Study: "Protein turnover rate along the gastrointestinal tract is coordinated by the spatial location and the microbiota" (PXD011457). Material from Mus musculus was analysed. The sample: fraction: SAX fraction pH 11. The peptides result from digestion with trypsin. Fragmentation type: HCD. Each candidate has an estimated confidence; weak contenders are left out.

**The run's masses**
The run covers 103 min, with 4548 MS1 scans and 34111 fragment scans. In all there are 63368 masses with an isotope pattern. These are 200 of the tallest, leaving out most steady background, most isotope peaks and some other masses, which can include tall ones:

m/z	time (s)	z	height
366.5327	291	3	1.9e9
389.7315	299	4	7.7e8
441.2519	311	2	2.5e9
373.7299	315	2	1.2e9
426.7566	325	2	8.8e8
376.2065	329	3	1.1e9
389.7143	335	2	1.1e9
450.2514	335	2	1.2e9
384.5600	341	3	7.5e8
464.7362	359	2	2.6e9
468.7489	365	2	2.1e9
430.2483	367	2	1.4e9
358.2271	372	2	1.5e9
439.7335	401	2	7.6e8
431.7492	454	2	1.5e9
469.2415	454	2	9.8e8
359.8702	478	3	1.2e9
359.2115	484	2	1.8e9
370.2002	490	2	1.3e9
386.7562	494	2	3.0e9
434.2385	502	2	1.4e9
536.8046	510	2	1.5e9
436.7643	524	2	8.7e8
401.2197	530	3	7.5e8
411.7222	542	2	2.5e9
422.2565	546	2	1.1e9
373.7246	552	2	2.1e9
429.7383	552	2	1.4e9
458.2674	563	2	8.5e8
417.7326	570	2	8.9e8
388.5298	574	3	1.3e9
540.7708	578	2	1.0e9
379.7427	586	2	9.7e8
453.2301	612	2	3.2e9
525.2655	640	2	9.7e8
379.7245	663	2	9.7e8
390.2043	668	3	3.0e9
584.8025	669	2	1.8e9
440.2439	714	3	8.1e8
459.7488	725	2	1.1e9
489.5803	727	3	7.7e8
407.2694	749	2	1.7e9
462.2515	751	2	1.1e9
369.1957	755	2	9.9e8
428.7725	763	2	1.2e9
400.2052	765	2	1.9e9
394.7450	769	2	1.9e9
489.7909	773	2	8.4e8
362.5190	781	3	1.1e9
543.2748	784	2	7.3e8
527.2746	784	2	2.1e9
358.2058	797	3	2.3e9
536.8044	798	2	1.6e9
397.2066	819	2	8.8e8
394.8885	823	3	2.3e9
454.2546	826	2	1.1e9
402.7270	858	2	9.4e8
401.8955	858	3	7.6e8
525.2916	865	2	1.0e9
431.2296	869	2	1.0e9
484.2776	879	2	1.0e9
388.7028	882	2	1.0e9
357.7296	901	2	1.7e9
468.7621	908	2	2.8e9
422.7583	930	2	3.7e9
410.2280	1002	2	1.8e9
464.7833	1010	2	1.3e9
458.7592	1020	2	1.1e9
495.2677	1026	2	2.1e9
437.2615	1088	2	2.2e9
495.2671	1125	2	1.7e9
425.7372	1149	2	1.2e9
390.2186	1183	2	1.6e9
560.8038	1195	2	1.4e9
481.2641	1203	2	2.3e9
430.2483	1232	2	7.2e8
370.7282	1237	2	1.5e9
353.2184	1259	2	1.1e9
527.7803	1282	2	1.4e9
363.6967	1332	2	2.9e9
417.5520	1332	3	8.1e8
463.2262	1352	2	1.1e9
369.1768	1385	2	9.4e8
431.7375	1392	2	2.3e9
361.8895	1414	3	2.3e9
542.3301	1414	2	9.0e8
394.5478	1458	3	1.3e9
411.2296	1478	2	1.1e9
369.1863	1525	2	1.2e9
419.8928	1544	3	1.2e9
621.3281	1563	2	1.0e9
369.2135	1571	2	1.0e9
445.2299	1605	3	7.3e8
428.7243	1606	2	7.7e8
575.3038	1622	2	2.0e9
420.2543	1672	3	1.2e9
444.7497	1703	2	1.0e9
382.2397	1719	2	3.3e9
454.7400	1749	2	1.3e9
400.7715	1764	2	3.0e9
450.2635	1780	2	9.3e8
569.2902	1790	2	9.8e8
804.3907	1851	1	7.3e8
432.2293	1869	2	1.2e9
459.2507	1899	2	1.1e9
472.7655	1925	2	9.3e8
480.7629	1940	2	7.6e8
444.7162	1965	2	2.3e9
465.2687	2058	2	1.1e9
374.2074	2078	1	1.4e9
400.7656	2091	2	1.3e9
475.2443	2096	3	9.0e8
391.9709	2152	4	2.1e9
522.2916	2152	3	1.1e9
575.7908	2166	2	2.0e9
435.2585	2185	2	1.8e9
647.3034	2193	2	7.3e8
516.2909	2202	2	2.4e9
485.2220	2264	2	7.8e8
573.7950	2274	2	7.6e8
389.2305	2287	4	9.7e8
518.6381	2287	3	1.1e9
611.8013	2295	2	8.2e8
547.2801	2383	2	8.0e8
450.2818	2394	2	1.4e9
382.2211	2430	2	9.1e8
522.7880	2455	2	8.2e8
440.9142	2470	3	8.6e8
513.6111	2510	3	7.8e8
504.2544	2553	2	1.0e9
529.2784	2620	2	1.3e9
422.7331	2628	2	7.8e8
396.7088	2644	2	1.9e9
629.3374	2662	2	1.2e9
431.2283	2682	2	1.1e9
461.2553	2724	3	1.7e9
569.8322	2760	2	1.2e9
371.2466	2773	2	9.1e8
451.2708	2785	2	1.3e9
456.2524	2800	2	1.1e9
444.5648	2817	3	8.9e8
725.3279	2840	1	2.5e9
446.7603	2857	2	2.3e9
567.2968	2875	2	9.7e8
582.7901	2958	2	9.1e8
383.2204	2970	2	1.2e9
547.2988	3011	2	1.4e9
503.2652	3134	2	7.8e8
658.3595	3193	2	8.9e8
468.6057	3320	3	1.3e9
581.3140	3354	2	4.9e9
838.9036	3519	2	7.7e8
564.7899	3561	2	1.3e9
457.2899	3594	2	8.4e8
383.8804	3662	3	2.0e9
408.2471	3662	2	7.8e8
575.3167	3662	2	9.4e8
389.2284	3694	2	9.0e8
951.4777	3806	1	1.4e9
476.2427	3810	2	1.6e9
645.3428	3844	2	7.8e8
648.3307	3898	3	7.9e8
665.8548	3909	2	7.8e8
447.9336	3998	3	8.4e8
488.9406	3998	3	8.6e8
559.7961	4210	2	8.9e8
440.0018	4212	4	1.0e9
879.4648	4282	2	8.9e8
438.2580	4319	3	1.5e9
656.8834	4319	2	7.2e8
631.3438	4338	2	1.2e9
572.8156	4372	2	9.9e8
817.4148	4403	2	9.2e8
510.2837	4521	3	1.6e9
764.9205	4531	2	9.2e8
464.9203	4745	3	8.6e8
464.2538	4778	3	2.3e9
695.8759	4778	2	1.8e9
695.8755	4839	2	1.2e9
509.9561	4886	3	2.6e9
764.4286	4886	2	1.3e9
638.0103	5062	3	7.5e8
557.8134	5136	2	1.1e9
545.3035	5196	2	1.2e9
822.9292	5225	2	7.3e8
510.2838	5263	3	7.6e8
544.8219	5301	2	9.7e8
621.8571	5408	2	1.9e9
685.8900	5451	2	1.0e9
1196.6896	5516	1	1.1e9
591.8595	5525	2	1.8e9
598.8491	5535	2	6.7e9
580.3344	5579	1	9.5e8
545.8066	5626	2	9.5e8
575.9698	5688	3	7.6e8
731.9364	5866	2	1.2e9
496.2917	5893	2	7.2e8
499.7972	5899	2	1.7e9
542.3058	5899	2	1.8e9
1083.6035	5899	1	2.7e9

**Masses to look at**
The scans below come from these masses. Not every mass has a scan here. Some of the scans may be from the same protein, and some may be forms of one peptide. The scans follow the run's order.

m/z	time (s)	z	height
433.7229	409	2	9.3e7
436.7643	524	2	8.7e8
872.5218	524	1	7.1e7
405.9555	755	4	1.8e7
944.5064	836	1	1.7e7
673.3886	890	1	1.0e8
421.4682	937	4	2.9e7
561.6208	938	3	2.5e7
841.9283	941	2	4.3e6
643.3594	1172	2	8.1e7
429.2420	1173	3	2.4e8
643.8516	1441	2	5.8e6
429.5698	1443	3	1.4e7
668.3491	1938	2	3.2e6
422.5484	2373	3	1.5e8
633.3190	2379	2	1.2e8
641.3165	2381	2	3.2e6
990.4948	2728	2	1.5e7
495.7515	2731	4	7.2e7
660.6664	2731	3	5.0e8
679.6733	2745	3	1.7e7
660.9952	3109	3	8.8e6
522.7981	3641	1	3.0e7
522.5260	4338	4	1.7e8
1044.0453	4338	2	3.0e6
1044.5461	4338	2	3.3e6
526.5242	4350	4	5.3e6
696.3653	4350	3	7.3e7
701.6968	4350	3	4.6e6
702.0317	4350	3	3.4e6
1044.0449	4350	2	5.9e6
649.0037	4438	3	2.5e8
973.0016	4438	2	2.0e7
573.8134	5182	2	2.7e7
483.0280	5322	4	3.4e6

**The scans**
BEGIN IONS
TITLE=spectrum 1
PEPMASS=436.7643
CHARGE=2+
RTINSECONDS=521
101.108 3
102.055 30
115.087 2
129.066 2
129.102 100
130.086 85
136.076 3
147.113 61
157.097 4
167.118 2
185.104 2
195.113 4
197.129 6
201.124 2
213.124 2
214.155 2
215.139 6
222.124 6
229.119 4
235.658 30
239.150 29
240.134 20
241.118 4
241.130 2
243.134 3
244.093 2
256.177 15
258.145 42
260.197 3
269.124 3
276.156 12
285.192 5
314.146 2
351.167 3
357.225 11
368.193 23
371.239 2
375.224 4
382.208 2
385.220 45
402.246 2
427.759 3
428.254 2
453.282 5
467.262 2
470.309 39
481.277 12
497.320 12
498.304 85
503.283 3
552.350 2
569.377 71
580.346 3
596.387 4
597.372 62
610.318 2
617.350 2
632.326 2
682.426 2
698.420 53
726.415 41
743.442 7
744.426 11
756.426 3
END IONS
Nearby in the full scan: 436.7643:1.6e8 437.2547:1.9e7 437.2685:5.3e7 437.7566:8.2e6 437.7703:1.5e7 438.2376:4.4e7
Assigned peaks:
y1-H2O	129.102
y1-NH3	130.086
b4	498.304
a5	569.377
b5	597.372
y1	147.113
a6	698.420
b3	385.220
y2-H2O	258.145
b6	726.415
a4	470.309
imm. E	102.055
b2-NH3	239.150
b3-NH3	368.193
b2	256.177
y2	276.156
b4-NH3	481.277
a3	357.225
int. EI-CO	215.139
y3	375.224
int. VE	229.119
int. EI	243.134
imm. K	101.108
b5-NH3	580.346
y6-NH3	756.426
precursor-H2O²⁺	427.759
int. VE-CO	201.124
y5	617.350
precursor-NH3²⁺	428.254
Best candidate: VREIVEK, very strong
Source protein: Plastin-1 (Pls1, Q3V0K9) (or a close relative)

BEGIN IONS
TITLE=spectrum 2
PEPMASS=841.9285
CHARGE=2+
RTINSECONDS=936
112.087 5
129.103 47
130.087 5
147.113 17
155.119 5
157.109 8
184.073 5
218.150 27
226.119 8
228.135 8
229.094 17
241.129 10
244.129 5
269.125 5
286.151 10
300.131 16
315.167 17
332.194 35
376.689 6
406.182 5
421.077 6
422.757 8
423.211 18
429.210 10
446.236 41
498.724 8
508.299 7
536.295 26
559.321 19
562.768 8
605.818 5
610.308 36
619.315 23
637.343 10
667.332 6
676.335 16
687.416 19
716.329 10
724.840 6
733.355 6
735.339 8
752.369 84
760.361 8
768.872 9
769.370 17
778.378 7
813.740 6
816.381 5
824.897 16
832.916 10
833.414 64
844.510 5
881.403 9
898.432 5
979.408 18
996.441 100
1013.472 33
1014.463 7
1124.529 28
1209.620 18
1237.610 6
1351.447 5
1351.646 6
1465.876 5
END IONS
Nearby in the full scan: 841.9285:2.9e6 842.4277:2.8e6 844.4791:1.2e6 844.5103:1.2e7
Assigned peaks:
b8	996.441
b6	752.369
precursor-NH3²⁺	833.414
y1-H2O	129.103
y4	446.236
b10-H2O²⁺	610.308
y3	332.194
b9	1124.529
y2	218.150
b4	536.295
b10²⁺	619.315
y6	687.416
y5	559.321
a10	1209.620
b3	423.211
b8-NH3	979.408
y3-NH3	315.167
y1	147.113
int. NN	229.094
b11²⁺	676.335
int. NNA	300.131
y4-NH3	429.210
b5	637.343
b2	286.151
precursor-H2O²⁺	832.916
b13²⁺	768.872
b6-NH3	735.339
b8²⁺	498.724
b9²⁺	562.768
b13-NH3²⁺	760.361
int. LN	228.135
a4	508.299
b12-NH3²⁺	724.840
b10	1237.610
b12²⁺	733.355
b11-H2O²⁺	667.332
b2-NH3	269.125
b3-NH3	406.182
int. DK	244.129
y1-NH3	130.087
imm. R-NH3	112.087
Best candidate: REHLTDEDKLNNAK, very strong
Source protein: Plastin-1 (Pls1, Q3V0K9)

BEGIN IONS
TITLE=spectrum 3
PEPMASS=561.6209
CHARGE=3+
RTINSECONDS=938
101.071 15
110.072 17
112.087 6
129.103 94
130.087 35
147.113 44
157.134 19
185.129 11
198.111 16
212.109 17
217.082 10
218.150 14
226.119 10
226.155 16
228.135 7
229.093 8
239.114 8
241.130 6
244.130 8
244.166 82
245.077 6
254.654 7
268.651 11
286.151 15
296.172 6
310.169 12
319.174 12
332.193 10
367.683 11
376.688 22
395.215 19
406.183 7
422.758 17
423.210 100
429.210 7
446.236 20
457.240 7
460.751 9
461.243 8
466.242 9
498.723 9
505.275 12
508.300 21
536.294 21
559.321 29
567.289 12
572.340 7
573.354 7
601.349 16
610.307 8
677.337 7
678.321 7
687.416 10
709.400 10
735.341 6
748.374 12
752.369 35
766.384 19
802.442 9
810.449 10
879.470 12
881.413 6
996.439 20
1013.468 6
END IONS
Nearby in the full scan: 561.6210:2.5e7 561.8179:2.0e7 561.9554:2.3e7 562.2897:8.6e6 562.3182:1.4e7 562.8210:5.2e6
Same neutral mass as scan 2, at another charge and at about the same time. Recurring here: that scan's b8, b8²⁺, y1, y2, y3, y4, y5 and y6.
Assigned peaks:
b3	423.210
y1-H2O	129.103
y1	147.113
y1-NH3	130.087
b6	752.369
y5	559.321
b6²⁺	376.688
b4	536.294
a4	508.300
y4	446.236
b8	996.439
a3	395.215
imm. H	110.072
b3²⁺	212.109
b2	286.151
y2	218.150
b5-H2O²⁺	310.169
b5²⁺	319.174
b4²⁺	268.651
b6-H2O²⁺	367.683
int. TD	217.082
y3	332.193
y6	687.416
b8²⁺	498.723
y8²⁺	466.242
y7	802.442
int. NN	229.093
b10-H2O²⁺	610.307
int. DK	244.130
int. LN	228.135
b3-NH3	406.183
y4-NH3	429.210
y8-H2O²⁺	457.240
b6-NH3	735.341
imm. R-NH3	112.087
b7	881.413
int. DE	245.077
Best candidate: REHLTDEDKLNNAK, very strong
Source protein: Plastin-1 (Pls1, Q3V0K9)
Likely co-fragmented peptide: LAQTHTNIPK (2+), giving b2 185.129, y2 244.166, y5 572.340, y6 709.400, b7 766.384, y7 810.449, b8 879.470

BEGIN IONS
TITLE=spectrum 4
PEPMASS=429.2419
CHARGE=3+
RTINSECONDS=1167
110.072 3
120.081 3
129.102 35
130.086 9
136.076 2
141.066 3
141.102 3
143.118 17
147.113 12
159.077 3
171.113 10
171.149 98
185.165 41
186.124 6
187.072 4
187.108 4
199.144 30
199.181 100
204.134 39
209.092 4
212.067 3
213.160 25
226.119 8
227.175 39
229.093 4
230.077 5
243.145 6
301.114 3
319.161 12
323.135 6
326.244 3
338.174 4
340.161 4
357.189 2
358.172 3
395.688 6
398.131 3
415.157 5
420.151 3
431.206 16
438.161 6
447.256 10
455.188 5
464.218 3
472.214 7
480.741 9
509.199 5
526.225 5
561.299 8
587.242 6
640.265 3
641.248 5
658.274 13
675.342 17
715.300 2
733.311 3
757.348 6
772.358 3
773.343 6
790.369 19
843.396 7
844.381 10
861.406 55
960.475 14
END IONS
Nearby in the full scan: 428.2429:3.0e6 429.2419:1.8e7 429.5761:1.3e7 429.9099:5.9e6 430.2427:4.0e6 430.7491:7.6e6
Assigned peaks:
a2	199.181
int. VV-CO	171.149
y8	861.406
int. LV-CO	185.165
b2	227.175
y2	204.134
y1-H2O	129.102
int. VV	199.144
int. LV	213.160
y7	790.369
int. VA-CO	143.118
y6	675.342
y8²⁺	431.206
y9	960.475
y3	319.161
y1	147.113
int. VA	171.113
y4	447.256
y8-NH3	844.381
y1-NH3	130.086
y9²⁺	480.741
y5	561.299
int. DNNK	472.214
y8-H2O	843.396
y2-H2O	186.124
int. NK	243.145
y7-NH3	773.343
y7²⁺	395.688
int. ADNN	415.157
int. DN	230.077
int. AD	187.072
int. NN	229.093
y6²⁺	338.174
y2-NH3	187.108
y7-H2O	772.358
int. AD-CO	159.077
int. ADN	301.114
int. NKD	358.172
b3	326.244
int. NNK	357.189
Best candidate: ILVVADNNKDGK, very strong
Source protein: Plastin-1 (Pls1, Q3V0K9)

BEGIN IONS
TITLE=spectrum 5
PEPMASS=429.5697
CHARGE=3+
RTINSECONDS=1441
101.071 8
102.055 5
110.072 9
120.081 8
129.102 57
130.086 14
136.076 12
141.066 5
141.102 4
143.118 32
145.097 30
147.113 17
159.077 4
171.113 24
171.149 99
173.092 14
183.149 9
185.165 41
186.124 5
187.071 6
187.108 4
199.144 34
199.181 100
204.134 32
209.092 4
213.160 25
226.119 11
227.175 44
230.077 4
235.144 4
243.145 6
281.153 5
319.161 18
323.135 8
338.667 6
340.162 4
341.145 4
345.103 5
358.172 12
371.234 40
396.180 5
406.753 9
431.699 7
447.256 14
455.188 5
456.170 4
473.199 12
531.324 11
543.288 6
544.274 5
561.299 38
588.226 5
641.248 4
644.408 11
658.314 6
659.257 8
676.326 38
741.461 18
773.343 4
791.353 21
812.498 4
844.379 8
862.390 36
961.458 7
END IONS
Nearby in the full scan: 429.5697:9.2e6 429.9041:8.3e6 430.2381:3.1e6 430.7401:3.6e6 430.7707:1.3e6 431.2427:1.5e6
Relative to scan 4, the neutral mass is about 0.98 Da heavier. Recurring here: scan 4's b2, y1, y2, y3, y4 and y5. Moved by the same mass, divided by the ion's charge: scan 4's y6 to 676.326, y6²⁺ to 338.667, y7 to 791.353, y7²⁺ to 396.180, y8 to 862.390.
Assigned peaks:
a2	199.181
int. VV-CO	171.149
y1-H2O	129.102
b2	227.175
int. LV-CO	185.165
y6	676.326
y5	561.299
y8	862.390
int. VV	199.144
y2	204.134
int. VA-CO	143.118
int. LV	213.160
int. VA	171.113
y7	791.353
y3	319.161
y1	147.113
y1-NH3	130.086
y4	447.256
int. DN[Deamidated]NK	473.199
int. N[Deamidated]NK	358.172
y8-H2O	844.379
y9	961.458
y8²⁺	431.699
int. NK	243.145
y6²⁺	338.667
int. AD	187.071
y6-H2O	658.314
y5-H2O	543.288
y5-NH3	544.274
y2-H2O	186.124
int. DN[Deamidated]N	345.103
y5²⁺	281.153
y7²⁺	396.180
y7-H2O	773.343
int. N[Deamidated]N	230.077
y2-NH3	187.108
int. AD-CO	159.077
Best candidate: ILVVADN[Deamidated]NKDGK, very strong
Source protein: Plastin-1 (Pls1, Q3V0K9)

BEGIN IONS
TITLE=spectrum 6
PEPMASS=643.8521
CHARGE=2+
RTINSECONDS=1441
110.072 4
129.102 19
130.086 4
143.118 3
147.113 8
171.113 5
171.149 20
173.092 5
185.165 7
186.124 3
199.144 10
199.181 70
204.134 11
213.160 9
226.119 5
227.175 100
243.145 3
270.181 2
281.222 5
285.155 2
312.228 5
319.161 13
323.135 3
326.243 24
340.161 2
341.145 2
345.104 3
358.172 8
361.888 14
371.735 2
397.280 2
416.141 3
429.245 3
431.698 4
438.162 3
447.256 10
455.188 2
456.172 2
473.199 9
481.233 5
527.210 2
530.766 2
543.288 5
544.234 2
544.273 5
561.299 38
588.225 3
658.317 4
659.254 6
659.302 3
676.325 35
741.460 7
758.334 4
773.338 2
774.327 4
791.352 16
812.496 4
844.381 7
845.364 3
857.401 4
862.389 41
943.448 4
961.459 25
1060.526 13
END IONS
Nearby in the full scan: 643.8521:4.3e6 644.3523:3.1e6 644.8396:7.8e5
The same neutral mass as scan 5, at another charge and at about the same time. Recurring here: scan 5's y3, y4, y5, y6, y7, y8, y8²⁺ and y9.
Assigned peaks:
b2	227.175
a2	199.181
y8	862.389
y5	561.299
y6	676.325
y9	961.459
b3	326.243
int. VV-CO	171.149
y1-H2O	129.102
y7	791.352
y10	1060.526
y3	319.161
y2	204.134
int. VV	199.144
y4	447.256
int. DN[Deamidated]NK	473.199
int. LV	213.160
y1	147.113
int. N[Deamidated]NK	358.172
int. LV-CO	185.165
y8-H2O	844.381
y5-H2O	543.288
int. VA	171.113
int. LVV	312.228
y9²⁺	481.233
y5-NH3	544.273
y9-H2O	943.448
y1-NH3	130.086
y6-H2O	658.317
y7-NH3	774.327
y8²⁺	431.698
int. NK	243.145
int. VA-CO	143.118
y2-H2O	186.124
y8-NH3	845.364
int. ADN[Deamidated]N	416.141
y4-H2O	429.245
y6-NH3	659.302
int. DN[Deamidated]N	345.104
y7-H2O	773.338
y10²⁺	530.766
int. VVA	270.181
Best candidate: ILVVADN[Deamidated]NKDGK, strong
Source protein: Plastin-1 (Pls1, Q3V0K9)

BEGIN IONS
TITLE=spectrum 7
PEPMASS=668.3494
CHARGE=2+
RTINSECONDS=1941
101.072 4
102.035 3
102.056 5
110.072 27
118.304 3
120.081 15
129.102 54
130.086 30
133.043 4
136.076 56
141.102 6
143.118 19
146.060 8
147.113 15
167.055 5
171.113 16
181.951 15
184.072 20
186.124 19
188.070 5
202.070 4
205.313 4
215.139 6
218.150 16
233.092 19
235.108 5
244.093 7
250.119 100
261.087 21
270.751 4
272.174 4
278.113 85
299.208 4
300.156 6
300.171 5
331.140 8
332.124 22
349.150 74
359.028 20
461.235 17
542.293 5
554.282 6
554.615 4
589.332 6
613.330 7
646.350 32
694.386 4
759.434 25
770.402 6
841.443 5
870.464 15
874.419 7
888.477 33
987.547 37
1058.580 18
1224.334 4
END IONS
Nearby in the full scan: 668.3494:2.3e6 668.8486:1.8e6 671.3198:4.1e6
Assigned peaks:
a2	250.119
b2	278.113
b3	349.150
imm. Y	136.076
y1-H2O	129.102
y9	987.547
y8	888.477
y6	646.350
y1-NH3	130.086
y7	759.434
b3-NH3	332.124
b2-NH3	261.087
int. GK	186.124
int. AV-CO	143.118
y10	1058.580
y4	461.235
y2	218.150
int. AV	171.113
y1	147.113
y8-H2O	870.464
b3-H2O	331.140
int. NE	244.093
int. AVE	300.156
y5	589.332
int. YA	235.108
imm. E	102.056
int. LGK	299.208
Best candidate: NYAVELGKNEAK, very strong
Source protein: Plastin-1 (Pls1, Q3V0K9)

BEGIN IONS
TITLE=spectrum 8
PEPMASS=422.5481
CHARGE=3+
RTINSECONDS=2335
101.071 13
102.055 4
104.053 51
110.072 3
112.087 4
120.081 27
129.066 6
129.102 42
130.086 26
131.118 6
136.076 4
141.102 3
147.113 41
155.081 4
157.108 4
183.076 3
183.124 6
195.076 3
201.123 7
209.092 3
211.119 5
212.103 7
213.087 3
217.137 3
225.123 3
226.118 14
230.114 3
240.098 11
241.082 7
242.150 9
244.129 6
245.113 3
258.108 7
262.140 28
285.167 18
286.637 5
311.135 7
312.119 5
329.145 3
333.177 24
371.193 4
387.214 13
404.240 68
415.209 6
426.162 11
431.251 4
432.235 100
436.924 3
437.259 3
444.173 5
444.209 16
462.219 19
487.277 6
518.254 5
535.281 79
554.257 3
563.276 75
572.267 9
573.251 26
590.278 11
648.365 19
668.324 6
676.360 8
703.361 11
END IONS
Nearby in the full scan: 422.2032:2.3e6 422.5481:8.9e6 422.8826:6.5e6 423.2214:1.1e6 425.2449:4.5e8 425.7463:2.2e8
Assigned peaks:
b4	432.235
a5	535.281
b5	563.276
a4	404.240
imm. M	104.053
y1-H2O	129.102
y1	147.113
y2	262.140
imm. F	120.081
y5-NH3	573.251
y1-NH3	130.086
y3	333.177
a6	648.365
y4	462.219
b3	285.167
y4-H2O	444.209
imm. Q	101.071
y6	703.361
int. QE-H2O	240.098
y5	590.278
y5-H2O	572.267
int. LQ	242.150
b6	676.360
int. QEA-H2O	311.135
int. QE	258.108
y2-H2O	244.129
b4-NH3	415.209
int. AG	129.066
y5-H2O²⁺	286.637
b2-NH3	211.119
int. QEAD	444.173
imm. E	102.055
imm. R-NH3	112.087
int. LQE	371.193
y2-NH3	245.113
int. QEA	329.145
int. QE-CO	230.114
Best candidate: RAGFMLQEADK, very strong
Source protein: Plastin-1 (Pls1, Q3V0K9)

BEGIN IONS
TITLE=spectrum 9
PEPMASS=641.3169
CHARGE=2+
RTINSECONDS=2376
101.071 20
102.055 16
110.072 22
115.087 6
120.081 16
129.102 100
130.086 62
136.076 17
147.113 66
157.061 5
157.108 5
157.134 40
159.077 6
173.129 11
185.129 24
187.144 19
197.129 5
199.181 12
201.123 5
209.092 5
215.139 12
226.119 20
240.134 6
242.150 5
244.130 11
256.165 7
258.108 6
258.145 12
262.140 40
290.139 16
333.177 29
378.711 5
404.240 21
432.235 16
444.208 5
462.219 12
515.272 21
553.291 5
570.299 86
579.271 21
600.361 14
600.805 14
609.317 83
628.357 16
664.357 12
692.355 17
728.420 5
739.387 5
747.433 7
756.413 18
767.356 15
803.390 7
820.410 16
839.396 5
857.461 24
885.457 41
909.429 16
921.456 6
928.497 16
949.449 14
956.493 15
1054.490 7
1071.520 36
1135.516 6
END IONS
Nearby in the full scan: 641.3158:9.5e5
Compared with scan 8, this peptide measures about 16.00 Da heavier. Shared peaks include that scan's b4, y1, y2, y3 and y4. Moved by the same mass: scan 8's b5 to 579.271, b6 to 692.355.
Assigned peaks:
y1-H2O	129.102
precursor-CH4SO²⁺	609.317
y1	147.113
y1-NH3	130.086
b8-CH4SO	885.457
y2	262.140
b10-CH4SO	1071.520
y3	333.177
a4	404.240
b5-CH4SO	515.272
b5	579.271
imm. Q	101.071
b7-CH4SO	756.413
b6	692.355
imm. E	102.055
b4	432.235
b7	820.410
b5²⁺	290.139
imm. F	120.081
b6-CH4SO	628.357
b9-CH4SO	956.493
b8	949.449
a6	664.357
y4	462.219
y2-H2O	244.130
y9	1054.490
b7-NH3	803.390
a8	921.456
b10	1135.516
y4-H2O	444.208
Best candidate: RAGFM[Oxidation]LQEADK, very strong
Source protein: Plastin-1 (Pls1, Q3V0K9)

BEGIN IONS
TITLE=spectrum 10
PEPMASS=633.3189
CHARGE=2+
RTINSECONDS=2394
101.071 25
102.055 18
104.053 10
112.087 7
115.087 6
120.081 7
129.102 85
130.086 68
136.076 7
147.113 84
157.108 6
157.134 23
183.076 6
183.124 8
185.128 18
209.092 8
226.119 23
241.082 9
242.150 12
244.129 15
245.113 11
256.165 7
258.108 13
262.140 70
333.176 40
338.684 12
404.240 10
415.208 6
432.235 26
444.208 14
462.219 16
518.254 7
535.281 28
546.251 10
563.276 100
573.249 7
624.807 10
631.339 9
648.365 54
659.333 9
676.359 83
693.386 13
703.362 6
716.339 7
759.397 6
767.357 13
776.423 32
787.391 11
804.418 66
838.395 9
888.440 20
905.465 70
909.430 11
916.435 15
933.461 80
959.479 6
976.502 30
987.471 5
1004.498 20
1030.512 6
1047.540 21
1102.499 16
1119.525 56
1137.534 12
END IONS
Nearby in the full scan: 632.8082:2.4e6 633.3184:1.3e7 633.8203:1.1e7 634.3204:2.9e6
Same neutral mass as scan 8, at another charge. The peaks in common include scan 8's b4, b5, b6, y1, y2, y3, y4 and y6.
Assigned peaks:
b5	563.276
y1-H2O	129.102
y1	147.113
b6	676.359
b8	933.461
y2	262.140
a8	905.465
y1-NH3	130.086
b7	804.418
b10	1119.525
a6	648.365
y3	333.176
a7	776.423
a9	976.502
a5	535.281
b4	432.235
imm. Q	101.071
b9	1004.498
imm. E	102.055
y4	462.219
b10-NH3	1102.499
b8-NH3	916.435
y2-H2O	244.129
y4-H2O	444.208
int. QE	258.108
int. LQ	242.150
b6²⁺	338.684
b7-NH3	787.391
y2-NH3	245.113
b5-NH3	546.251
precursor-NH3²⁺	624.807
a4	404.240
imm. M	104.053
b6-NH3	659.333
imm. F	120.081
y5-NH3	573.249
imm. R-NH3	112.087
b4-NH3	415.208
y6	703.362
b9-NH3	987.471
Best candidate: RAGFMLQEADK, very strong
Source protein: Plastin-1 (Pls1, Q3V0K9)

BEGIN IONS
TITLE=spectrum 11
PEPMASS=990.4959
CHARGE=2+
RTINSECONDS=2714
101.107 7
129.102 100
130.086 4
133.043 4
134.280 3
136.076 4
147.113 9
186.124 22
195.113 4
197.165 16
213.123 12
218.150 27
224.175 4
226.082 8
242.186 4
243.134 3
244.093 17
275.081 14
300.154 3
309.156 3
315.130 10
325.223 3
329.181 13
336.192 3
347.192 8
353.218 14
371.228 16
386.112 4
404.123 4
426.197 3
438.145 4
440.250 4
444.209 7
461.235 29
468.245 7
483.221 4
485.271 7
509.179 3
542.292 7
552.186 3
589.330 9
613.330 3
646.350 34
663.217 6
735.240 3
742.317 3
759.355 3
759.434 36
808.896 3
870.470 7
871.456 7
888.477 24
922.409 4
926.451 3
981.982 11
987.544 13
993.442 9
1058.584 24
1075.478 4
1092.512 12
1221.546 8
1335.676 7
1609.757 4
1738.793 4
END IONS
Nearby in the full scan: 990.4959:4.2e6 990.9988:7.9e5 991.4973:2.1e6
Against scan 7, this peptide measures about 644.29 Da heavier. The peaks in common include scan 7's y2, y4, y5, y6, y7, y8, y9 and y10. Shifted by that mass: scan 7's b2 to 922.409 (b7 here), b3 to 993.442 (b8 here).
Assigned peaks:
y1-H2O	129.102
y7	759.434
y6	646.350
y4	461.235
y2	218.150
y8	888.477
y10	1058.584
int. GK	186.124
int. EN	244.093
b3	371.228
b3-H2O	353.218
int. NC[Carbamidomethyl]	275.081
y9	987.544
y3-H2O	329.181
b9	1092.512
precursor-NH3²⁺	981.982
int. NEA	315.130
y5	589.330
y1	147.113
b8	993.442
y3	347.192
b10	1221.546
int. EN-H2O	226.082
b4-NH3	468.245
y12	1335.676
b4	485.271
y8-NH3	871.456
a1	101.107
y8-H2O	870.470
y4-NH3	444.209
int. ENC[Carbamidomethyl]	404.123
int. C[Carbamidomethyl]NY	438.145
y14	1609.757
imm. C(cam)	133.043
b2-H2O	224.175
int. ENC[Carbamidomethyl]-H2O	386.112
y1-NH3	130.086
b2	242.186
b9-NH3	1075.478
b7	922.409
imm. Y	136.076
y15	1738.793
b6-NH3	742.317
int. NC[Carbamidomethyl]NY	552.186
int. IE	243.134
y16²⁺	926.451
int. AVE	300.154
b14-NH3²⁺	808.896
int. C[Carbamidomethyl]NYA	509.179
Best candidate: KIENC[Carbamidomethyl]NYAVELGKNEAK, very strong
Source protein: Plastin-1 (Pls1, Q3V0K9)

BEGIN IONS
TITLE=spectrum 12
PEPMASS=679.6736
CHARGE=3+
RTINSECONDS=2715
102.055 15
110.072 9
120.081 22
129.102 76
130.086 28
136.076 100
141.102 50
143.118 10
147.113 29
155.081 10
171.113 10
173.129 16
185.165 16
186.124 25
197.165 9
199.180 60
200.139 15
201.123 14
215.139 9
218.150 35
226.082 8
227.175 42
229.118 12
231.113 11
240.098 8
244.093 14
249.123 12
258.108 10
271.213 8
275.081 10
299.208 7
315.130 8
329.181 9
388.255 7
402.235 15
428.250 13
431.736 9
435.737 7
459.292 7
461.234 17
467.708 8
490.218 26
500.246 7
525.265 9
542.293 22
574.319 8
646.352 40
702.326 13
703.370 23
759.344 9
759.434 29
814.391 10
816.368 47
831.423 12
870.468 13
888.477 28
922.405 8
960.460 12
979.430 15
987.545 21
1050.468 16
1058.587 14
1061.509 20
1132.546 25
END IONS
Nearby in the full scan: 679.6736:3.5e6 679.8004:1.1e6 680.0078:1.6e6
Relative to scan 11, this peptide measures about 57.02 Da heavier. Recurring here: scan 11's y1, y2, y4, y6, y7, y8, y9 and y10. Shifted by that mass: scan 11's b2 to 299.208, b3 to 428.250, b4 to 542.293, b7 to 979.430, b8 to 1050.468.
Assigned peaks:
imm. Y	136.076
y1-H2O	129.102
b2-H2O²⁺	141.102
b6	816.368
y6	646.352
y2	218.150
y7	759.434
y1	147.113
y8	888.477
y1-NH3	130.086
b7²⁺	490.218
b1	186.124
b4	542.293
y9	987.545
y4	461.234
b8	1050.468
y2-H2O	200.139
imm. E	102.055
b7	979.430
y2-NH3	201.123
int. EN	244.093
y10	1058.587
y8-H2O	870.468
b5	702.326
b3	428.250
int. VE	229.118
int. NC[Carbamidomethyl]	275.081
int. AV-CO	143.118
int. AV	171.113
b4-NH3	525.265
y3-H2O	329.181
int. NEA	315.130
int. EN-H2O	226.082
a2	271.213
y8-H2O²⁺	435.737
b2	299.208
Best candidate: [Carbamidomethyl]-KIENC[Carbamidomethyl]NYAVELGKNEAK, strong; alternatively K[Carbamidomethyl]IENC[Carbamidomethyl]NYAVELGKNEAK, very weak
Localization is not certain.
Source protein: Plastin-1 (Pls1, Q3V0K9)

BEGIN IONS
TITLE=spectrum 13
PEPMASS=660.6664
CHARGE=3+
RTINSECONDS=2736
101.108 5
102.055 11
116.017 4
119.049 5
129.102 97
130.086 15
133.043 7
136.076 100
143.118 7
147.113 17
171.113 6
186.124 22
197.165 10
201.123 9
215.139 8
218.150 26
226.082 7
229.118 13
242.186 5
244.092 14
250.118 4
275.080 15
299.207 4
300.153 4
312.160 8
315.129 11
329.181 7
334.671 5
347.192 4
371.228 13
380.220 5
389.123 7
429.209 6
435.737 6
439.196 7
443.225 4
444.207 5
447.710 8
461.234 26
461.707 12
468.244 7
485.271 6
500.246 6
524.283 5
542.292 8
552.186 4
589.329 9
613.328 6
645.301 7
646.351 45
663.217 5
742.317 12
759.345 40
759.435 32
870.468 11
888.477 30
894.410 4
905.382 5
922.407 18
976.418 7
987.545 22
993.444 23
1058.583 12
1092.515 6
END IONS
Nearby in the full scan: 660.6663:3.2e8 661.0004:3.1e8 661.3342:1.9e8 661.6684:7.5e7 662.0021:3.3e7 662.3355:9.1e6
The same neutral mass as scan 11, in a different charge state and at about the same time. Recurring here: that scan's y3, y4, y5, y6, y7, y8, y9 and y10.
Assigned peaks:
imm. Y	136.076
y1-H2O	129.102
y6	646.351
b6	759.345
y7	759.435
y8	888.477
y2	218.150
y4	461.234
b8	993.444
y9	987.545
int. GK	186.124
b7	922.407
y1	147.113
int. NC[Carbamidomethyl]	275.080
y1-NH3	130.086
int. EN	244.092
b3	371.228
int. VE	229.118
b6-NH3	742.317
b7²⁺	461.707
y10	1058.583
y8-H2O	870.468
imm. E	102.055
int. NEA	315.129
y5	589.329
y2-NH3	201.123
imm. C(cam)	133.043
y3-H2O	329.181
b5	645.301
int. AV-CO	143.118
int. EN-H2O	226.082
b4-NH3	468.244
b8-NH3	976.418
int. NC[Carbamidomethyl]N	389.123
int. AV	171.113
y8-H2O²⁺	435.737
b4	485.271
int. GKNE	429.209
b9	1092.515
y4-NH3	444.207
a1	101.108
b2	242.186
b7-NH3	905.382
y7²⁺	380.220
int. NC[Carbamidomethyl]NY	552.186
a7	894.410
y4-H2O	443.225
int. LGK	299.207
y3	347.192
int. AVE	300.153
Best candidate: KIENC[Carbamidomethyl]NYAVELGKNEAK, very strong
Source protein: Plastin-1 (Pls1, Q3V0K9)

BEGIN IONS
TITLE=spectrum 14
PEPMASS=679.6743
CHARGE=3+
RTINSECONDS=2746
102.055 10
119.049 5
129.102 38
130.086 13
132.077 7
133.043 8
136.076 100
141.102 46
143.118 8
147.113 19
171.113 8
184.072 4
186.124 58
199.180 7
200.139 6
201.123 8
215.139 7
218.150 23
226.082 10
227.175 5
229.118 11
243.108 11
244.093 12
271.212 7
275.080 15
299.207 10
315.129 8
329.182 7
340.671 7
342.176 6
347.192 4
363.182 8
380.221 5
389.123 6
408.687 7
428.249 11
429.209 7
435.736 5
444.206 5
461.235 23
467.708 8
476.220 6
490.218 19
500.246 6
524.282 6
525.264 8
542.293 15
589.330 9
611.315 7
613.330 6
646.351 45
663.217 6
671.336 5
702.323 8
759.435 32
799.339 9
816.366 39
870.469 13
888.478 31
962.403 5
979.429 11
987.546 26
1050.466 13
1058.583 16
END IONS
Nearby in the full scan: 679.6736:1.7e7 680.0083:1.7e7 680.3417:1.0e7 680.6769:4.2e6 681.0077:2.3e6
The same precursor as scan 12. Recurring here: that scan's y1, y2, y4, y6, y7, y8, y9 and y10.
Assigned peaks:
imm. Y	136.076
b1	186.124
b2-H2O²⁺	141.102
y6	646.351
b6	816.366
y1-H2O	129.102
y7	759.435
y8	888.478
y9	987.546
y2	218.150
y4	461.235
b7²⁺	490.218
y1	147.113
y10	1058.583
b4	542.293
int. NC[Carbamidomethyl]	275.080
y1-NH3	130.086
y8-H2O	870.469
b8	1050.466
int. EN	244.093
b7	979.429
int. VE	229.118
b3	428.249
imm. E	102.055
b2	299.207
int. EN-H2O	226.082
y5	589.330
b6-NH3	799.339
imm. C(cam)	133.043
int. AV	171.113
int. NEA	315.129
b5	702.323
int. AV-CO	143.118
y2-NH3	201.123
b4-NH3	525.264
int. GKNE	429.209
y3-H2O	329.182
b6²⁺	408.687
a2	271.212
y2-H2O	200.139
b4-H2O	524.282
int. NC[Carbamidomethyl]N	389.123
b7-NH3	962.403
y8-H2O²⁺	435.736
y7²⁺	380.221
y4-NH3	444.206
y3	347.192
Best candidate: [Carbamidomethyl]-KIENC[Carbamidomethyl]NYAVELGKNEAK, strong
Source protein: Plastin-1 (Pls1, Q3V0K9)

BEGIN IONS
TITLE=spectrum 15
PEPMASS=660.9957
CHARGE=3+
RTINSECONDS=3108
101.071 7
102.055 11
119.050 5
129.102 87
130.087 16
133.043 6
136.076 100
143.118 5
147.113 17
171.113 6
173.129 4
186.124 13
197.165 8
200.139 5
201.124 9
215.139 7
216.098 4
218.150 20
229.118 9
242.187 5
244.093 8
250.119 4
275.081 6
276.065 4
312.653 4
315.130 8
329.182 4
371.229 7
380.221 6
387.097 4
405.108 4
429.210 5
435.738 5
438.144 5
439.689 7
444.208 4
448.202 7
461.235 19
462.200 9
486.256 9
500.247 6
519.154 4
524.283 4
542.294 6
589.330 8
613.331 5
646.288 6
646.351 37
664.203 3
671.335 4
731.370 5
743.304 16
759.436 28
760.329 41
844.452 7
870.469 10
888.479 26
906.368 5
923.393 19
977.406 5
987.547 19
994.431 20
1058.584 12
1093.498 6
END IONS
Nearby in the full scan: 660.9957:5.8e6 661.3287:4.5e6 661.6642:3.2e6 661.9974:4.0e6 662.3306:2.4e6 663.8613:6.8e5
Against scan 13, this peptide measures about 0.99 Da heavier. Shared peaks include scan 13's y4, y5, y6, y7, y7²⁺, y8, y9 and y10. Shifted by that mass, divided by the ion's charge: scan 13's b4 to 486.256, b5 to 646.288, b6 to 760.329, b7 to 923.393, b7²⁺ to 462.200.
Assigned peaks:
imm. Y	136.076
y1-H2O	129.102
b6	760.329
y6	646.351
y7	759.436
y8	888.479
b8	994.431
y2	218.150
y4	461.235
y9	987.547
b7	923.393
y1	147.113
y1-NH3	130.087
b6-NH3	743.304
int. GK	186.124
y10	1058.584
imm. E	102.055
y8-H2O	870.469
b4	486.256
b7²⁺	462.200
int. VE	229.118
y2-NH3	201.124
b5-NH3²⁺	315.130
y5	589.330
int. NE	244.093
b3	371.229
b5	646.288
int. AV	171.113
y7²⁺	380.221
int. C[Carbamidomethyl]N	275.081
b9	1093.498
imm. C(cam)	133.043
int. AV-CO	143.118
b8-NH3	977.406
b7-NH3	906.368
int. GKNE	429.210
y8-H2O²⁺	435.738
y2-H2O	200.139
int. C[Carbamidomethyl]NY	438.144
b2	242.187
y3-H2O	329.182
int. EN[Deamidated]C[Carbamidomethyl]-H2O	387.097
y4-NH3	444.208
int. EN[Deamidated]C[Carbamidomethyl]N	519.154
int. N[Deamidated]C[Carbamidomethyl]	276.065
int. NE-CO	216.098
int. EN[Deamidated]C[Carbamidomethyl]	405.108
Best candidate: KIEN[Deamidated]C[Carbamidomethyl]NYAVELGKNEAK, very strong
Source protein: Plastin-1 (Pls1, Q3V0K9)

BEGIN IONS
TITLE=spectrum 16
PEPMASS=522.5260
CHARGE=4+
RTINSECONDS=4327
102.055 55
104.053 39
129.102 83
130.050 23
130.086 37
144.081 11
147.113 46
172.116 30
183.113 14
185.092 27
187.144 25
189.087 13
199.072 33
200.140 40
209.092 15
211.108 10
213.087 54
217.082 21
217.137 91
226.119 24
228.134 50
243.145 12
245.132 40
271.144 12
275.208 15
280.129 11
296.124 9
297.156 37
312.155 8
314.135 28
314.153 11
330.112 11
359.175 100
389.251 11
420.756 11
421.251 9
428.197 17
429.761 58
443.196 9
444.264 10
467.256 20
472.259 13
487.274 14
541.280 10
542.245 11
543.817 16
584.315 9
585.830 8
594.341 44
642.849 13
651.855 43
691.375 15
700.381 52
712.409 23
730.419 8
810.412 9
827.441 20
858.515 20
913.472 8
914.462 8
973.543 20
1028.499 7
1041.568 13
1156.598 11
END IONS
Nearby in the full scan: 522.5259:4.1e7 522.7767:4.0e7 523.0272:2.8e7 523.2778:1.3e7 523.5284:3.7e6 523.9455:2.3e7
Assigned peaks:
b3	359.175
a2	217.137
y1-H2O	129.102
y7²⁺	429.761
imm. E	102.055
int. PD	213.087
y12²⁺	700.381
int. IN	228.134
y1	147.113
y10²⁺	594.341
y11²⁺	651.855
int. IN-CO	200.140
b2	245.132
imm. M	104.053
y1-NH3	130.086
int. SE-H2O	199.072
int. SEP	314.135
int. PD-CO	185.092
int. SE	217.082
y8	973.543
y7	858.515
y12³⁺	467.256
y9²⁺	543.817
y2	275.208
y12-H2O²⁺	691.375
y8²⁺	487.274
y11-H2O²⁺	642.849
int. SE-CO	189.087
b4	472.259
int. NK	243.145
y7-H2O²⁺	420.756
int. PDTID	542.245
y3	389.251
a4	444.264
b5-H2O	541.280
int. SEP-H2O	296.124
y7-NH3²⁺	421.251
y10-NH3²⁺	585.830
y16-NH3²⁺	913.472
Best candidate: MINLSEPDTIDERAINKK, very strong
Source protein: Plastin-1 (Pls1, Q3V0K9)

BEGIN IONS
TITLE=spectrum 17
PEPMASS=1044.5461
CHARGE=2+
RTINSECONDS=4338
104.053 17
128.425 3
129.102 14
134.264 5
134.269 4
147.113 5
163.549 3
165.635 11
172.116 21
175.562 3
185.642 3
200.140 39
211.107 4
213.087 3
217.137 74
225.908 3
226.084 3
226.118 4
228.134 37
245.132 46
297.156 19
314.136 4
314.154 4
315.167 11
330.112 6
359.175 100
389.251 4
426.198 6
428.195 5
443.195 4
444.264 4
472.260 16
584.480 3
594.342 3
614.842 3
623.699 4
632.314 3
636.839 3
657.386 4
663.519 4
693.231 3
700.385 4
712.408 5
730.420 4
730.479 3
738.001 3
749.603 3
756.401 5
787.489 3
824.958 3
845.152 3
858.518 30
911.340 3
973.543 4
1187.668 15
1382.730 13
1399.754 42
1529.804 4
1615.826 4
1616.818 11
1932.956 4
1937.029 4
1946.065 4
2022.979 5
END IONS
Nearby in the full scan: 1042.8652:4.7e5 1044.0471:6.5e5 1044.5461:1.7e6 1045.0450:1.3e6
Assigned peaks:
b3	359.175
a2	217.137
b2	245.132
y12	1399.754
int. IN-CO	200.140
int. IN	228.134
y7	858.518
int. NLS-H2O	297.156
imm. M	104.053
b4	472.260
y10	1187.668
y1-H2O	129.102
y12-NH3	1382.730
int. NLS	315.167
y14 isotope	1616.818
y1	147.113
a4	444.264
y12²⁺	700.385
y3	389.251
int. SEP	314.136
y8	973.543
y14	1615.826
int. PD	213.087
y10²⁺	594.342
Best candidate: MINLSEPDTIDERAINKK at M+1, very strong
Source protein: Plastin-1 (Pls1, Q3V0K9)

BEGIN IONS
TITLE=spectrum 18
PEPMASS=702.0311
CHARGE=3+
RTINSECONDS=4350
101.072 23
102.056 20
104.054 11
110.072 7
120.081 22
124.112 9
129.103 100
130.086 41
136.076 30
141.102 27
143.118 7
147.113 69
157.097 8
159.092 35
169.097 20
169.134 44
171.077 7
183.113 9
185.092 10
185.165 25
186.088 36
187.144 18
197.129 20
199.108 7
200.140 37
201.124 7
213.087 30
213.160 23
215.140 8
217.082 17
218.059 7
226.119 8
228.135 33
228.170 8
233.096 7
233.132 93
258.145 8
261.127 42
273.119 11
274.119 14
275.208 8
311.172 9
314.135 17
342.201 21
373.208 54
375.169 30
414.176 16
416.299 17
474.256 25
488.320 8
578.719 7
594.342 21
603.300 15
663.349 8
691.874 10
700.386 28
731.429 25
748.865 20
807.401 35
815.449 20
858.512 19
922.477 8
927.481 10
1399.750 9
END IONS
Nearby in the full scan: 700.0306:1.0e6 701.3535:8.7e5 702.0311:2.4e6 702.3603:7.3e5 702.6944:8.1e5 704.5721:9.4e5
Assigned peaks:
y1-H2O	129.103
a2	233.132
y1	147.113
b2	261.127
y1-NH3	130.086
b3	375.169
y12²⁺	700.386
y10²⁺	594.342
imm. E	102.056
b2-CH4SO	197.129
y7	858.512
int. SEP	314.135
imm. M	104.054
y12-NH3²⁺	691.874
b3-CH4SO	311.172
y12	1399.750
y2	275.208
Best candidate: M[Oxidation]INLSEPDTIDERAINKK at M+1, strong
Source protein: Plastin-1 (Pls1, Q3V0K9)

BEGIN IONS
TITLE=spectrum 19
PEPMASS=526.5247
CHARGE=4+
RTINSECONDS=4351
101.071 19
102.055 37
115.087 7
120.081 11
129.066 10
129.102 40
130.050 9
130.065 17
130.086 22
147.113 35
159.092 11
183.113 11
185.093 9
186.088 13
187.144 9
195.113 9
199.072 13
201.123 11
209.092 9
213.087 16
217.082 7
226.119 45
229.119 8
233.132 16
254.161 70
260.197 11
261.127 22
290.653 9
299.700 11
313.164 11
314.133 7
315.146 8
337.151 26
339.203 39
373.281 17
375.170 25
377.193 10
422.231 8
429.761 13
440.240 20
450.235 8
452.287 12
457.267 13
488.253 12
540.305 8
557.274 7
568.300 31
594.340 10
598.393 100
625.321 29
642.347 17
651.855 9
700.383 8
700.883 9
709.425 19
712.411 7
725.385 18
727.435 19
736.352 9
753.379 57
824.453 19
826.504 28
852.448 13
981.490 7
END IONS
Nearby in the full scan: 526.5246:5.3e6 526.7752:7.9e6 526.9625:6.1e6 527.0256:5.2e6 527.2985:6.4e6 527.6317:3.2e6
Against scan 16, the neutral mass is about 15.99 Da heavier. Recurring here: scan 16's y1, y7²⁺, y10²⁺, y11²⁺ and y12²⁺. Moved by the same mass: scan 16's b2 to 261.127, b3 to 375.170, b4 to 488.253.
Assigned peaks:
y1-H2O	129.102
imm. E	102.055
y1	147.113
b3	375.170
y1-NH3	130.086
b2	261.127
a2	233.132
y7²⁺	429.761
b4	488.253
y10²⁺	594.340
y12²⁺ isotope	700.883
y11²⁺	651.855
y12²⁺	700.383
b5-H2O	557.274
Best candidate: M[Oxidation]INLSEPDTIDERAINKK, strong
Source protein: Plastin-1 (Pls1, Q3V0K9)

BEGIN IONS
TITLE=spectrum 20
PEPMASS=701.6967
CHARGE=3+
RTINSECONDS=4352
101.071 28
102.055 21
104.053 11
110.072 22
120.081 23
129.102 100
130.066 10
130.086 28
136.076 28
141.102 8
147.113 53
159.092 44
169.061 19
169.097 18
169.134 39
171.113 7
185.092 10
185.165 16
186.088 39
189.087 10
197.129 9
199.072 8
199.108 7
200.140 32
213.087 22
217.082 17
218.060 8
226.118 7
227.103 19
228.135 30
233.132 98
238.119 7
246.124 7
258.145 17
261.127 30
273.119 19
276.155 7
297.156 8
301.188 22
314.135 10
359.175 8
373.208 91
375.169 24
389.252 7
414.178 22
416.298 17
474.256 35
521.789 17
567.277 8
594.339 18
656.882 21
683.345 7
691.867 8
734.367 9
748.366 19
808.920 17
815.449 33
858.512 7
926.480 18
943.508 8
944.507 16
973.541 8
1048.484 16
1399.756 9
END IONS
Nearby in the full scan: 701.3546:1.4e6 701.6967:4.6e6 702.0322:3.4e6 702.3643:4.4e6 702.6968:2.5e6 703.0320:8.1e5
The same neutral mass as scan 19, in a different charge state and at about the same time. Recurring here: scan 19's b2, b3, y1 and y10²⁺.
Assigned peaks:
y1-H2O	129.102
a2	233.132
y1	147.113
b2	261.127
y1-NH3	130.086
b3	375.169
imm. E	102.055
y10²⁺	594.339
imm. M	104.053
int. SEP	314.135
y12	1399.756
b2-CH4SO	197.129
y8	973.541
y12-NH3²⁺	691.867
y3	389.252
y7	858.512
Best candidate: M[Oxidation]INLSEPDTIDERAINKK, strong
Source protein: Plastin-1 (Pls1, Q3V0K9)

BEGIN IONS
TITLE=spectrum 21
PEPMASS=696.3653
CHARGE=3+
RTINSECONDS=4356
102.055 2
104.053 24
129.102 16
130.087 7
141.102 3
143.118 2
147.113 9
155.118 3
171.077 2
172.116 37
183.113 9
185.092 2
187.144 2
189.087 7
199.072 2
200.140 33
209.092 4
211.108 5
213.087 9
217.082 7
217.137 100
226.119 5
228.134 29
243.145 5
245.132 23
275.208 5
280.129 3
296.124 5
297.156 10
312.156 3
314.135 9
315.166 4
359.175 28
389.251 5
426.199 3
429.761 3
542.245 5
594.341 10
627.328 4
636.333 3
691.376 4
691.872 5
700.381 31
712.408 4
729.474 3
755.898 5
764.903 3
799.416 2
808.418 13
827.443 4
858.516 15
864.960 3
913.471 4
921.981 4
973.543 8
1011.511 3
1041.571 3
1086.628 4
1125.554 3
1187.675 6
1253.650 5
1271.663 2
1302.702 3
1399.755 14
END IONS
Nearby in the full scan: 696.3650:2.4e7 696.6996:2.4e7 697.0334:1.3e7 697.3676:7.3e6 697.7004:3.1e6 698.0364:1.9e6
Same neutral mass as scan 16, in a different charge state and at about the same time. The peaks in common include scan 16's y1, y2, y3, y7, y7²⁺, y8, y10²⁺ and y12²⁺.
Assigned peaks:
a2	217.137
int. IN-CO	200.140
y12²⁺	700.381
int. IN	228.134
b3	359.175
imm. M	104.053
b2	245.132
y1-H2O	129.102
y7	858.516
y12	1399.755
y14²⁺	808.418
int. NLS-H2O	297.156
y10²⁺	594.341
y1	147.113
int. PD	213.087
int. SEP	314.135
y8	973.543
int. SE-CO	189.087
y1-NH3	130.087
int. SE	217.082
y10	1187.675
y3	389.251
y2	275.208
y12-NH3²⁺	691.872
int. PDTID	542.245
int. SEP-H2O	296.124
int. NK	243.145
y13-H2O²⁺	755.898
int. NLS	315.166
y16²⁺	921.981
y9	1086.628
y12-H2O²⁺	691.376
y16-NH3²⁺	913.471
y6	729.474
y15²⁺	864.960
y11	1302.702
y7²⁺	429.761
y13²⁺	764.903
imm. E	102.055
int. PD-CO	185.092
int. SE-H2O	199.072
y14-H2O²⁺	799.416
Best candidate: MINLSEPDTIDERAINKK, very strong
Source protein: Plastin-1 (Pls1, Q3V0K9)

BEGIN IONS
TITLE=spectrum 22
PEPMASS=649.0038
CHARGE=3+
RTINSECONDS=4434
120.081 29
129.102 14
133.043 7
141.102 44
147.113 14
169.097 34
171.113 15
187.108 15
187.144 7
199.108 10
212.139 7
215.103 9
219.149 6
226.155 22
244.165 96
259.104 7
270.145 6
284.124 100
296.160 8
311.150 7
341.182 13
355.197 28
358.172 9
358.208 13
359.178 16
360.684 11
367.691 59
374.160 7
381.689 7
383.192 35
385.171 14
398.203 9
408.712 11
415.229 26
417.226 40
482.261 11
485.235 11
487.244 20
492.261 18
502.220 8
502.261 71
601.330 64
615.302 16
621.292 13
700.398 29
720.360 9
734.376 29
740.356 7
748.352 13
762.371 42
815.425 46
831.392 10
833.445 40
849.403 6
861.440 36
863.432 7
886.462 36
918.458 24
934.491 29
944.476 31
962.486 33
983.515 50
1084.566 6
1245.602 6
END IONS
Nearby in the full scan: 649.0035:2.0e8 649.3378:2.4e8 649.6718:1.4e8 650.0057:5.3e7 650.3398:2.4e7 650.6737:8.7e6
Assigned peaks:
int. PAD	284.124
y2	244.165
y5	502.261
y6	601.330
y10	983.515
y8	815.425
int. PA-CO	141.102
b6	762.371
a7	833.445
b7	861.440
y9	886.462
int. PADV	383.192
int. PA	169.097
b8	962.486
b8-H2O	944.476
a8	934.491
a6	734.376
y7	700.398
imm. F	120.081
y4	415.229
y2-H2O	226.155
b4	487.244
y10²⁺	492.261
b5	615.302
int. VS	187.108
b2	171.113
int. TPAD	385.171
y1-H2O	129.102
y1	147.113
y3	358.208
y3-NH3	341.182
int. PADVV	482.261
y5-NH3	485.235
int. TP	199.108
int. VSGN	358.172
y4-NH3	398.203
int. DV	215.103
int. GC[Carbamidomethyl]RQ	502.220
int. GC[Carbamidomethyl]R	374.160
int. SGN	259.104
imm. C(cam)	133.043
b6²⁺	381.689
y11	1084.566
int. TPA	270.145
b11	1245.602
Best candidate: LGC[Carbamidomethyl]RQFVTPADVVSGNPK, very strong
Source protein: Plastin-1 (Pls1, Q3V0K9) (or a close relative)

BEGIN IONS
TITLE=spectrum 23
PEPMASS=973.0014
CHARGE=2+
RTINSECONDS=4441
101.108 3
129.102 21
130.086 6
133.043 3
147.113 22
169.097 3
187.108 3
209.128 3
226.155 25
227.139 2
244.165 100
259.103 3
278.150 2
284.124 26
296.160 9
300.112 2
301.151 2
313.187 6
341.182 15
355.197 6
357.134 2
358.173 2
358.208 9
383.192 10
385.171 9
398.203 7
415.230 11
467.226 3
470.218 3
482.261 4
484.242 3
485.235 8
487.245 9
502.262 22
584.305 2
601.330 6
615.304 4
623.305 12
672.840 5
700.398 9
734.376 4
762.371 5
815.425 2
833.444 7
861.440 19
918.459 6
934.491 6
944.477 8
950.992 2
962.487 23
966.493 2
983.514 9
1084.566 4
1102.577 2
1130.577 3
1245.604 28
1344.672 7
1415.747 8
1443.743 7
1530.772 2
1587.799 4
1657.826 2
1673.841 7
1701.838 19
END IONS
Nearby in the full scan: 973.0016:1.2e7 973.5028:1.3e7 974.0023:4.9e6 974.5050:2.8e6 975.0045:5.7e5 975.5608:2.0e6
The same neutral mass as scan 22, at another charge and at about the same time. Recurring here: scan 22's y3, y4, y5, y6, y7, y8, y10 and y11.
Assigned peaks:
y2	244.165
b11	1245.604
int. PAD	284.124
y2-H2O	226.155
b8	962.487
y5	502.262
y1	147.113
y1-H2O	129.102
b16	1701.838
b7	861.440
y3-NH3	341.182
b11²⁺	623.305
y4	415.230
int. PADV	383.192
int. TPAD	385.171
y7	700.398
b4	487.245
y3	358.208
y10	983.514
y5-NH3	485.235
a13	1415.747
b8-H2O	944.477
a7	833.444
y4-NH3	398.203
b12	1344.672
a16	1673.841
b13	1443.743
y1-NH3	130.086
y6	601.330
a8	934.491
b6	762.371
b12²⁺	672.840
b15	1587.799
int. PADVV	482.261
y11	1084.566
a6	734.376
b5	615.304
int. VS	187.108
int. SGN	259.103
int. PA	169.097
imm. K	101.108
imm. C(cam)	133.043
b4-NH3	470.218
b10	1130.577
y2-NH3	227.139
y8	815.425
a10	1102.577
y6-NH3	584.305
b14	1530.772
y10-NH3	966.493
int. VSGN	358.173
Best candidate: LGC[Carbamidomethyl]RQFVTPADVVSGNPK, very strong
Source protein: Plastin-1 (Pls1, Q3V0K9) (or a close relative)

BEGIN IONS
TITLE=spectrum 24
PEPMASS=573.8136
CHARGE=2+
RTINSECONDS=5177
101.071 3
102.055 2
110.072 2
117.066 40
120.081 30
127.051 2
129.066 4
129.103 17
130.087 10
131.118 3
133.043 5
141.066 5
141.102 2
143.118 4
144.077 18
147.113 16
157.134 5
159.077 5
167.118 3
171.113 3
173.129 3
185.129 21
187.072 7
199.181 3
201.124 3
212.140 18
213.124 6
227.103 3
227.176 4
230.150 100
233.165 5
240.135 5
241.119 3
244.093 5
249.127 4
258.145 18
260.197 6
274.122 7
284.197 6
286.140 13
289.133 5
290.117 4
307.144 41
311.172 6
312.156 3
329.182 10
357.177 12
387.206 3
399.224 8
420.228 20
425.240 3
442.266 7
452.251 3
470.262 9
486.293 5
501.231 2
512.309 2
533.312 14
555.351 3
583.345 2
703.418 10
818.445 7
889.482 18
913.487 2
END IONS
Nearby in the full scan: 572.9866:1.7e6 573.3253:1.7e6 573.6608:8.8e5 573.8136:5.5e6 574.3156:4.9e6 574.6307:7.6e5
Assigned peaks:
a2	230.150
y2	307.144
a1	117.066
int. LA	185.129
y3	420.228
b2	258.145
y8	889.482
y1-H2O	129.103
y1	147.113
y4	533.312
int. DGI	286.140
int. LADG	357.177
y1-NH3	130.087
b3	329.182
y6	703.418
int. DGIL	399.224
y7	818.445
int. LC[Carbamidomethyl]	274.122
int. AD	187.072
int. GIL	284.197
b3-H2O	311.172
imm. C(cam)	133.043
b2-H2O	240.135
int. ADG	244.093
y2-H2O	289.133
int. LA-CO	157.134
int. AD-CO	159.077
int. IL	227.176
y2-NH3	290.117
int. GI-CO	143.118
int. IL-CO	199.181
int. LLC[Carbamidomethyl]	387.206
int. GI	171.113
b5	501.231
Best candidate: [Carbamidomethyl]-SLADGILLC[Carbamidomethyl]K, moderate
Source protein: Plastin-1 (Pls1, Q3V0K9), if the peptide is right

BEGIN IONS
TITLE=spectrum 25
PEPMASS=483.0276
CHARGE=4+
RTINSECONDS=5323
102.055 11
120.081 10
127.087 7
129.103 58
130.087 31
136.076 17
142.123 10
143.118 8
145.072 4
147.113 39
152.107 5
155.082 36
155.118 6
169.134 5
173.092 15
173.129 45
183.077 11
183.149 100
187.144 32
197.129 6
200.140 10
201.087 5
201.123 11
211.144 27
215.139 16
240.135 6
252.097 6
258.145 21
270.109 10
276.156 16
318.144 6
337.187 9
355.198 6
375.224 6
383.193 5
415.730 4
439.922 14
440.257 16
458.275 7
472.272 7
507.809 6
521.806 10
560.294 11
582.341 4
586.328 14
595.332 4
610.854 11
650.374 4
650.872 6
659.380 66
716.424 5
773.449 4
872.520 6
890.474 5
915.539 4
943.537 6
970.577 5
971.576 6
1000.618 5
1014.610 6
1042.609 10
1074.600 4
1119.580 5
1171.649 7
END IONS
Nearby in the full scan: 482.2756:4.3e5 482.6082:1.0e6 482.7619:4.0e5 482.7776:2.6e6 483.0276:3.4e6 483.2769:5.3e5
Assigned peaks:
y11²⁺	659.380
y1-H2O	129.103
y1	147.113
y1-NH3	130.087
y2-H2O	258.145
imm. Y	136.076
y11³⁺ isotope	440.257
y2	276.156
a2	173.092
y11³⁺	439.922
b2-H2O	183.077
y10²⁺	610.854
a1	102.055
b3-H2O	270.109
y3	375.224
y7	872.520
y11-NH3²⁺	650.872
int. PGY	318.144
b4-H2O	383.193
y8	1000.618
b2	201.087
y11-H2O²⁺	650.374
y9²⁺	582.341
y6	773.449
Best candidate: EASLPLPGYKVREIVEK at M+1, very strong
Source protein: Plastin-1 (Pls1, Q3V0K9)

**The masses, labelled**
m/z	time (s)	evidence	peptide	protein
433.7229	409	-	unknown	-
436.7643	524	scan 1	VREIVEK	Pls1 (or a close relative)
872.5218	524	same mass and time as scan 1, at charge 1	VREIVEK	Pls1 (or a close relative)
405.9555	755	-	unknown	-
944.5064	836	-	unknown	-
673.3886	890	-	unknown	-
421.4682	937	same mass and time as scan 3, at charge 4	REHLTDEDKLNNAK	Pls1
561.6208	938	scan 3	REHLTDEDKLNNAK	Pls1
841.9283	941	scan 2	REHLTDEDKLNNAK	Pls1
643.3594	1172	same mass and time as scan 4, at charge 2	ILVVADNNKDGK	Pls1
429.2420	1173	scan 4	ILVVADNNKDGK	Pls1
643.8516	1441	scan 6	ILVVADN[Deamidated]NKDGK	Pls1
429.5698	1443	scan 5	ILVVADN[Deamidated]NKDGK	Pls1
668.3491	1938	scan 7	NYAVELGKNEAK	Pls1
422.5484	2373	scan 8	RAGFMLQEADK	Pls1
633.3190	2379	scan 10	RAGFMLQEADK	Pls1
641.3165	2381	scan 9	RAGFM[Oxidation]LQEADK	Pls1
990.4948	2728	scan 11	KIENC[Carbamidomethyl]NYAVELGKNEAK	Pls1
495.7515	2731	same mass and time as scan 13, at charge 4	KIENC[Carbamidomethyl]NYAVELGKNEAK	Pls1
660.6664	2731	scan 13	KIENC[Carbamidomethyl]NYAVELGKNEAK	Pls1
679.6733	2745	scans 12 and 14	[Carbamidomethyl]-KIENC[Carbamidomethyl]NYAVELGKNEAK	Pls1
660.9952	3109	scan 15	KIEN[Deamidated]C[Carbamidomethyl]NYAVELGKNEAK	Pls1
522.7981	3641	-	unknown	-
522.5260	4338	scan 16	MINLSEPDTIDERAINKK	Pls1
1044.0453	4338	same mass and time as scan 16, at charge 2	MINLSEPDTIDERAINKK	Pls1
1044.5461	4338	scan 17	MINLSEPDTIDERAINKK at M+1	Pls1
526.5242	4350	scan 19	M[Oxidation]INLSEPDTIDERAINKK	Pls1
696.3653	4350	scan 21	MINLSEPDTIDERAINKK	Pls1
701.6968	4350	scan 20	M[Oxidation]INLSEPDTIDERAINKK	Pls1
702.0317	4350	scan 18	M[Oxidation]INLSEPDTIDERAINKK at M+1	Pls1
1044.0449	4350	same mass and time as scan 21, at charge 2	MINLSEPDTIDERAINKK	Pls1
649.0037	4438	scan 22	LGC[Carbamidomethyl]RQFVTPADVVSGNPK	Pls1 (or a close relative)
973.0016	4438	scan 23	LGC[Carbamidomethyl]RQFVTPADVVSGNPK	Pls1 (or a close relative)
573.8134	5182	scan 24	[Carbamidomethyl]-SLADGILLC[Carbamidomethyl]K (uncertain)	Pls1, if the peptide is right
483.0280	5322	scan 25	EASLPLPGYKVREIVEK at M+1	Pls1

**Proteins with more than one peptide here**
- Scans 1, 2, 3, 4, 5, 6, 7, 8, 9, 10, 11, 12, 13, 14, 15, 16, 17, 18, 19, 20, 21, 22, 23 and 25: 9 peptides of Plastin-1 (Pls1, Q3V0K9). These scans cover residues 42-70, 168-185, 335-363, 458-474 and 573-586 of its 630 residues. 2 of the peptides could also come from a close relative. Scan 24 may belong here too.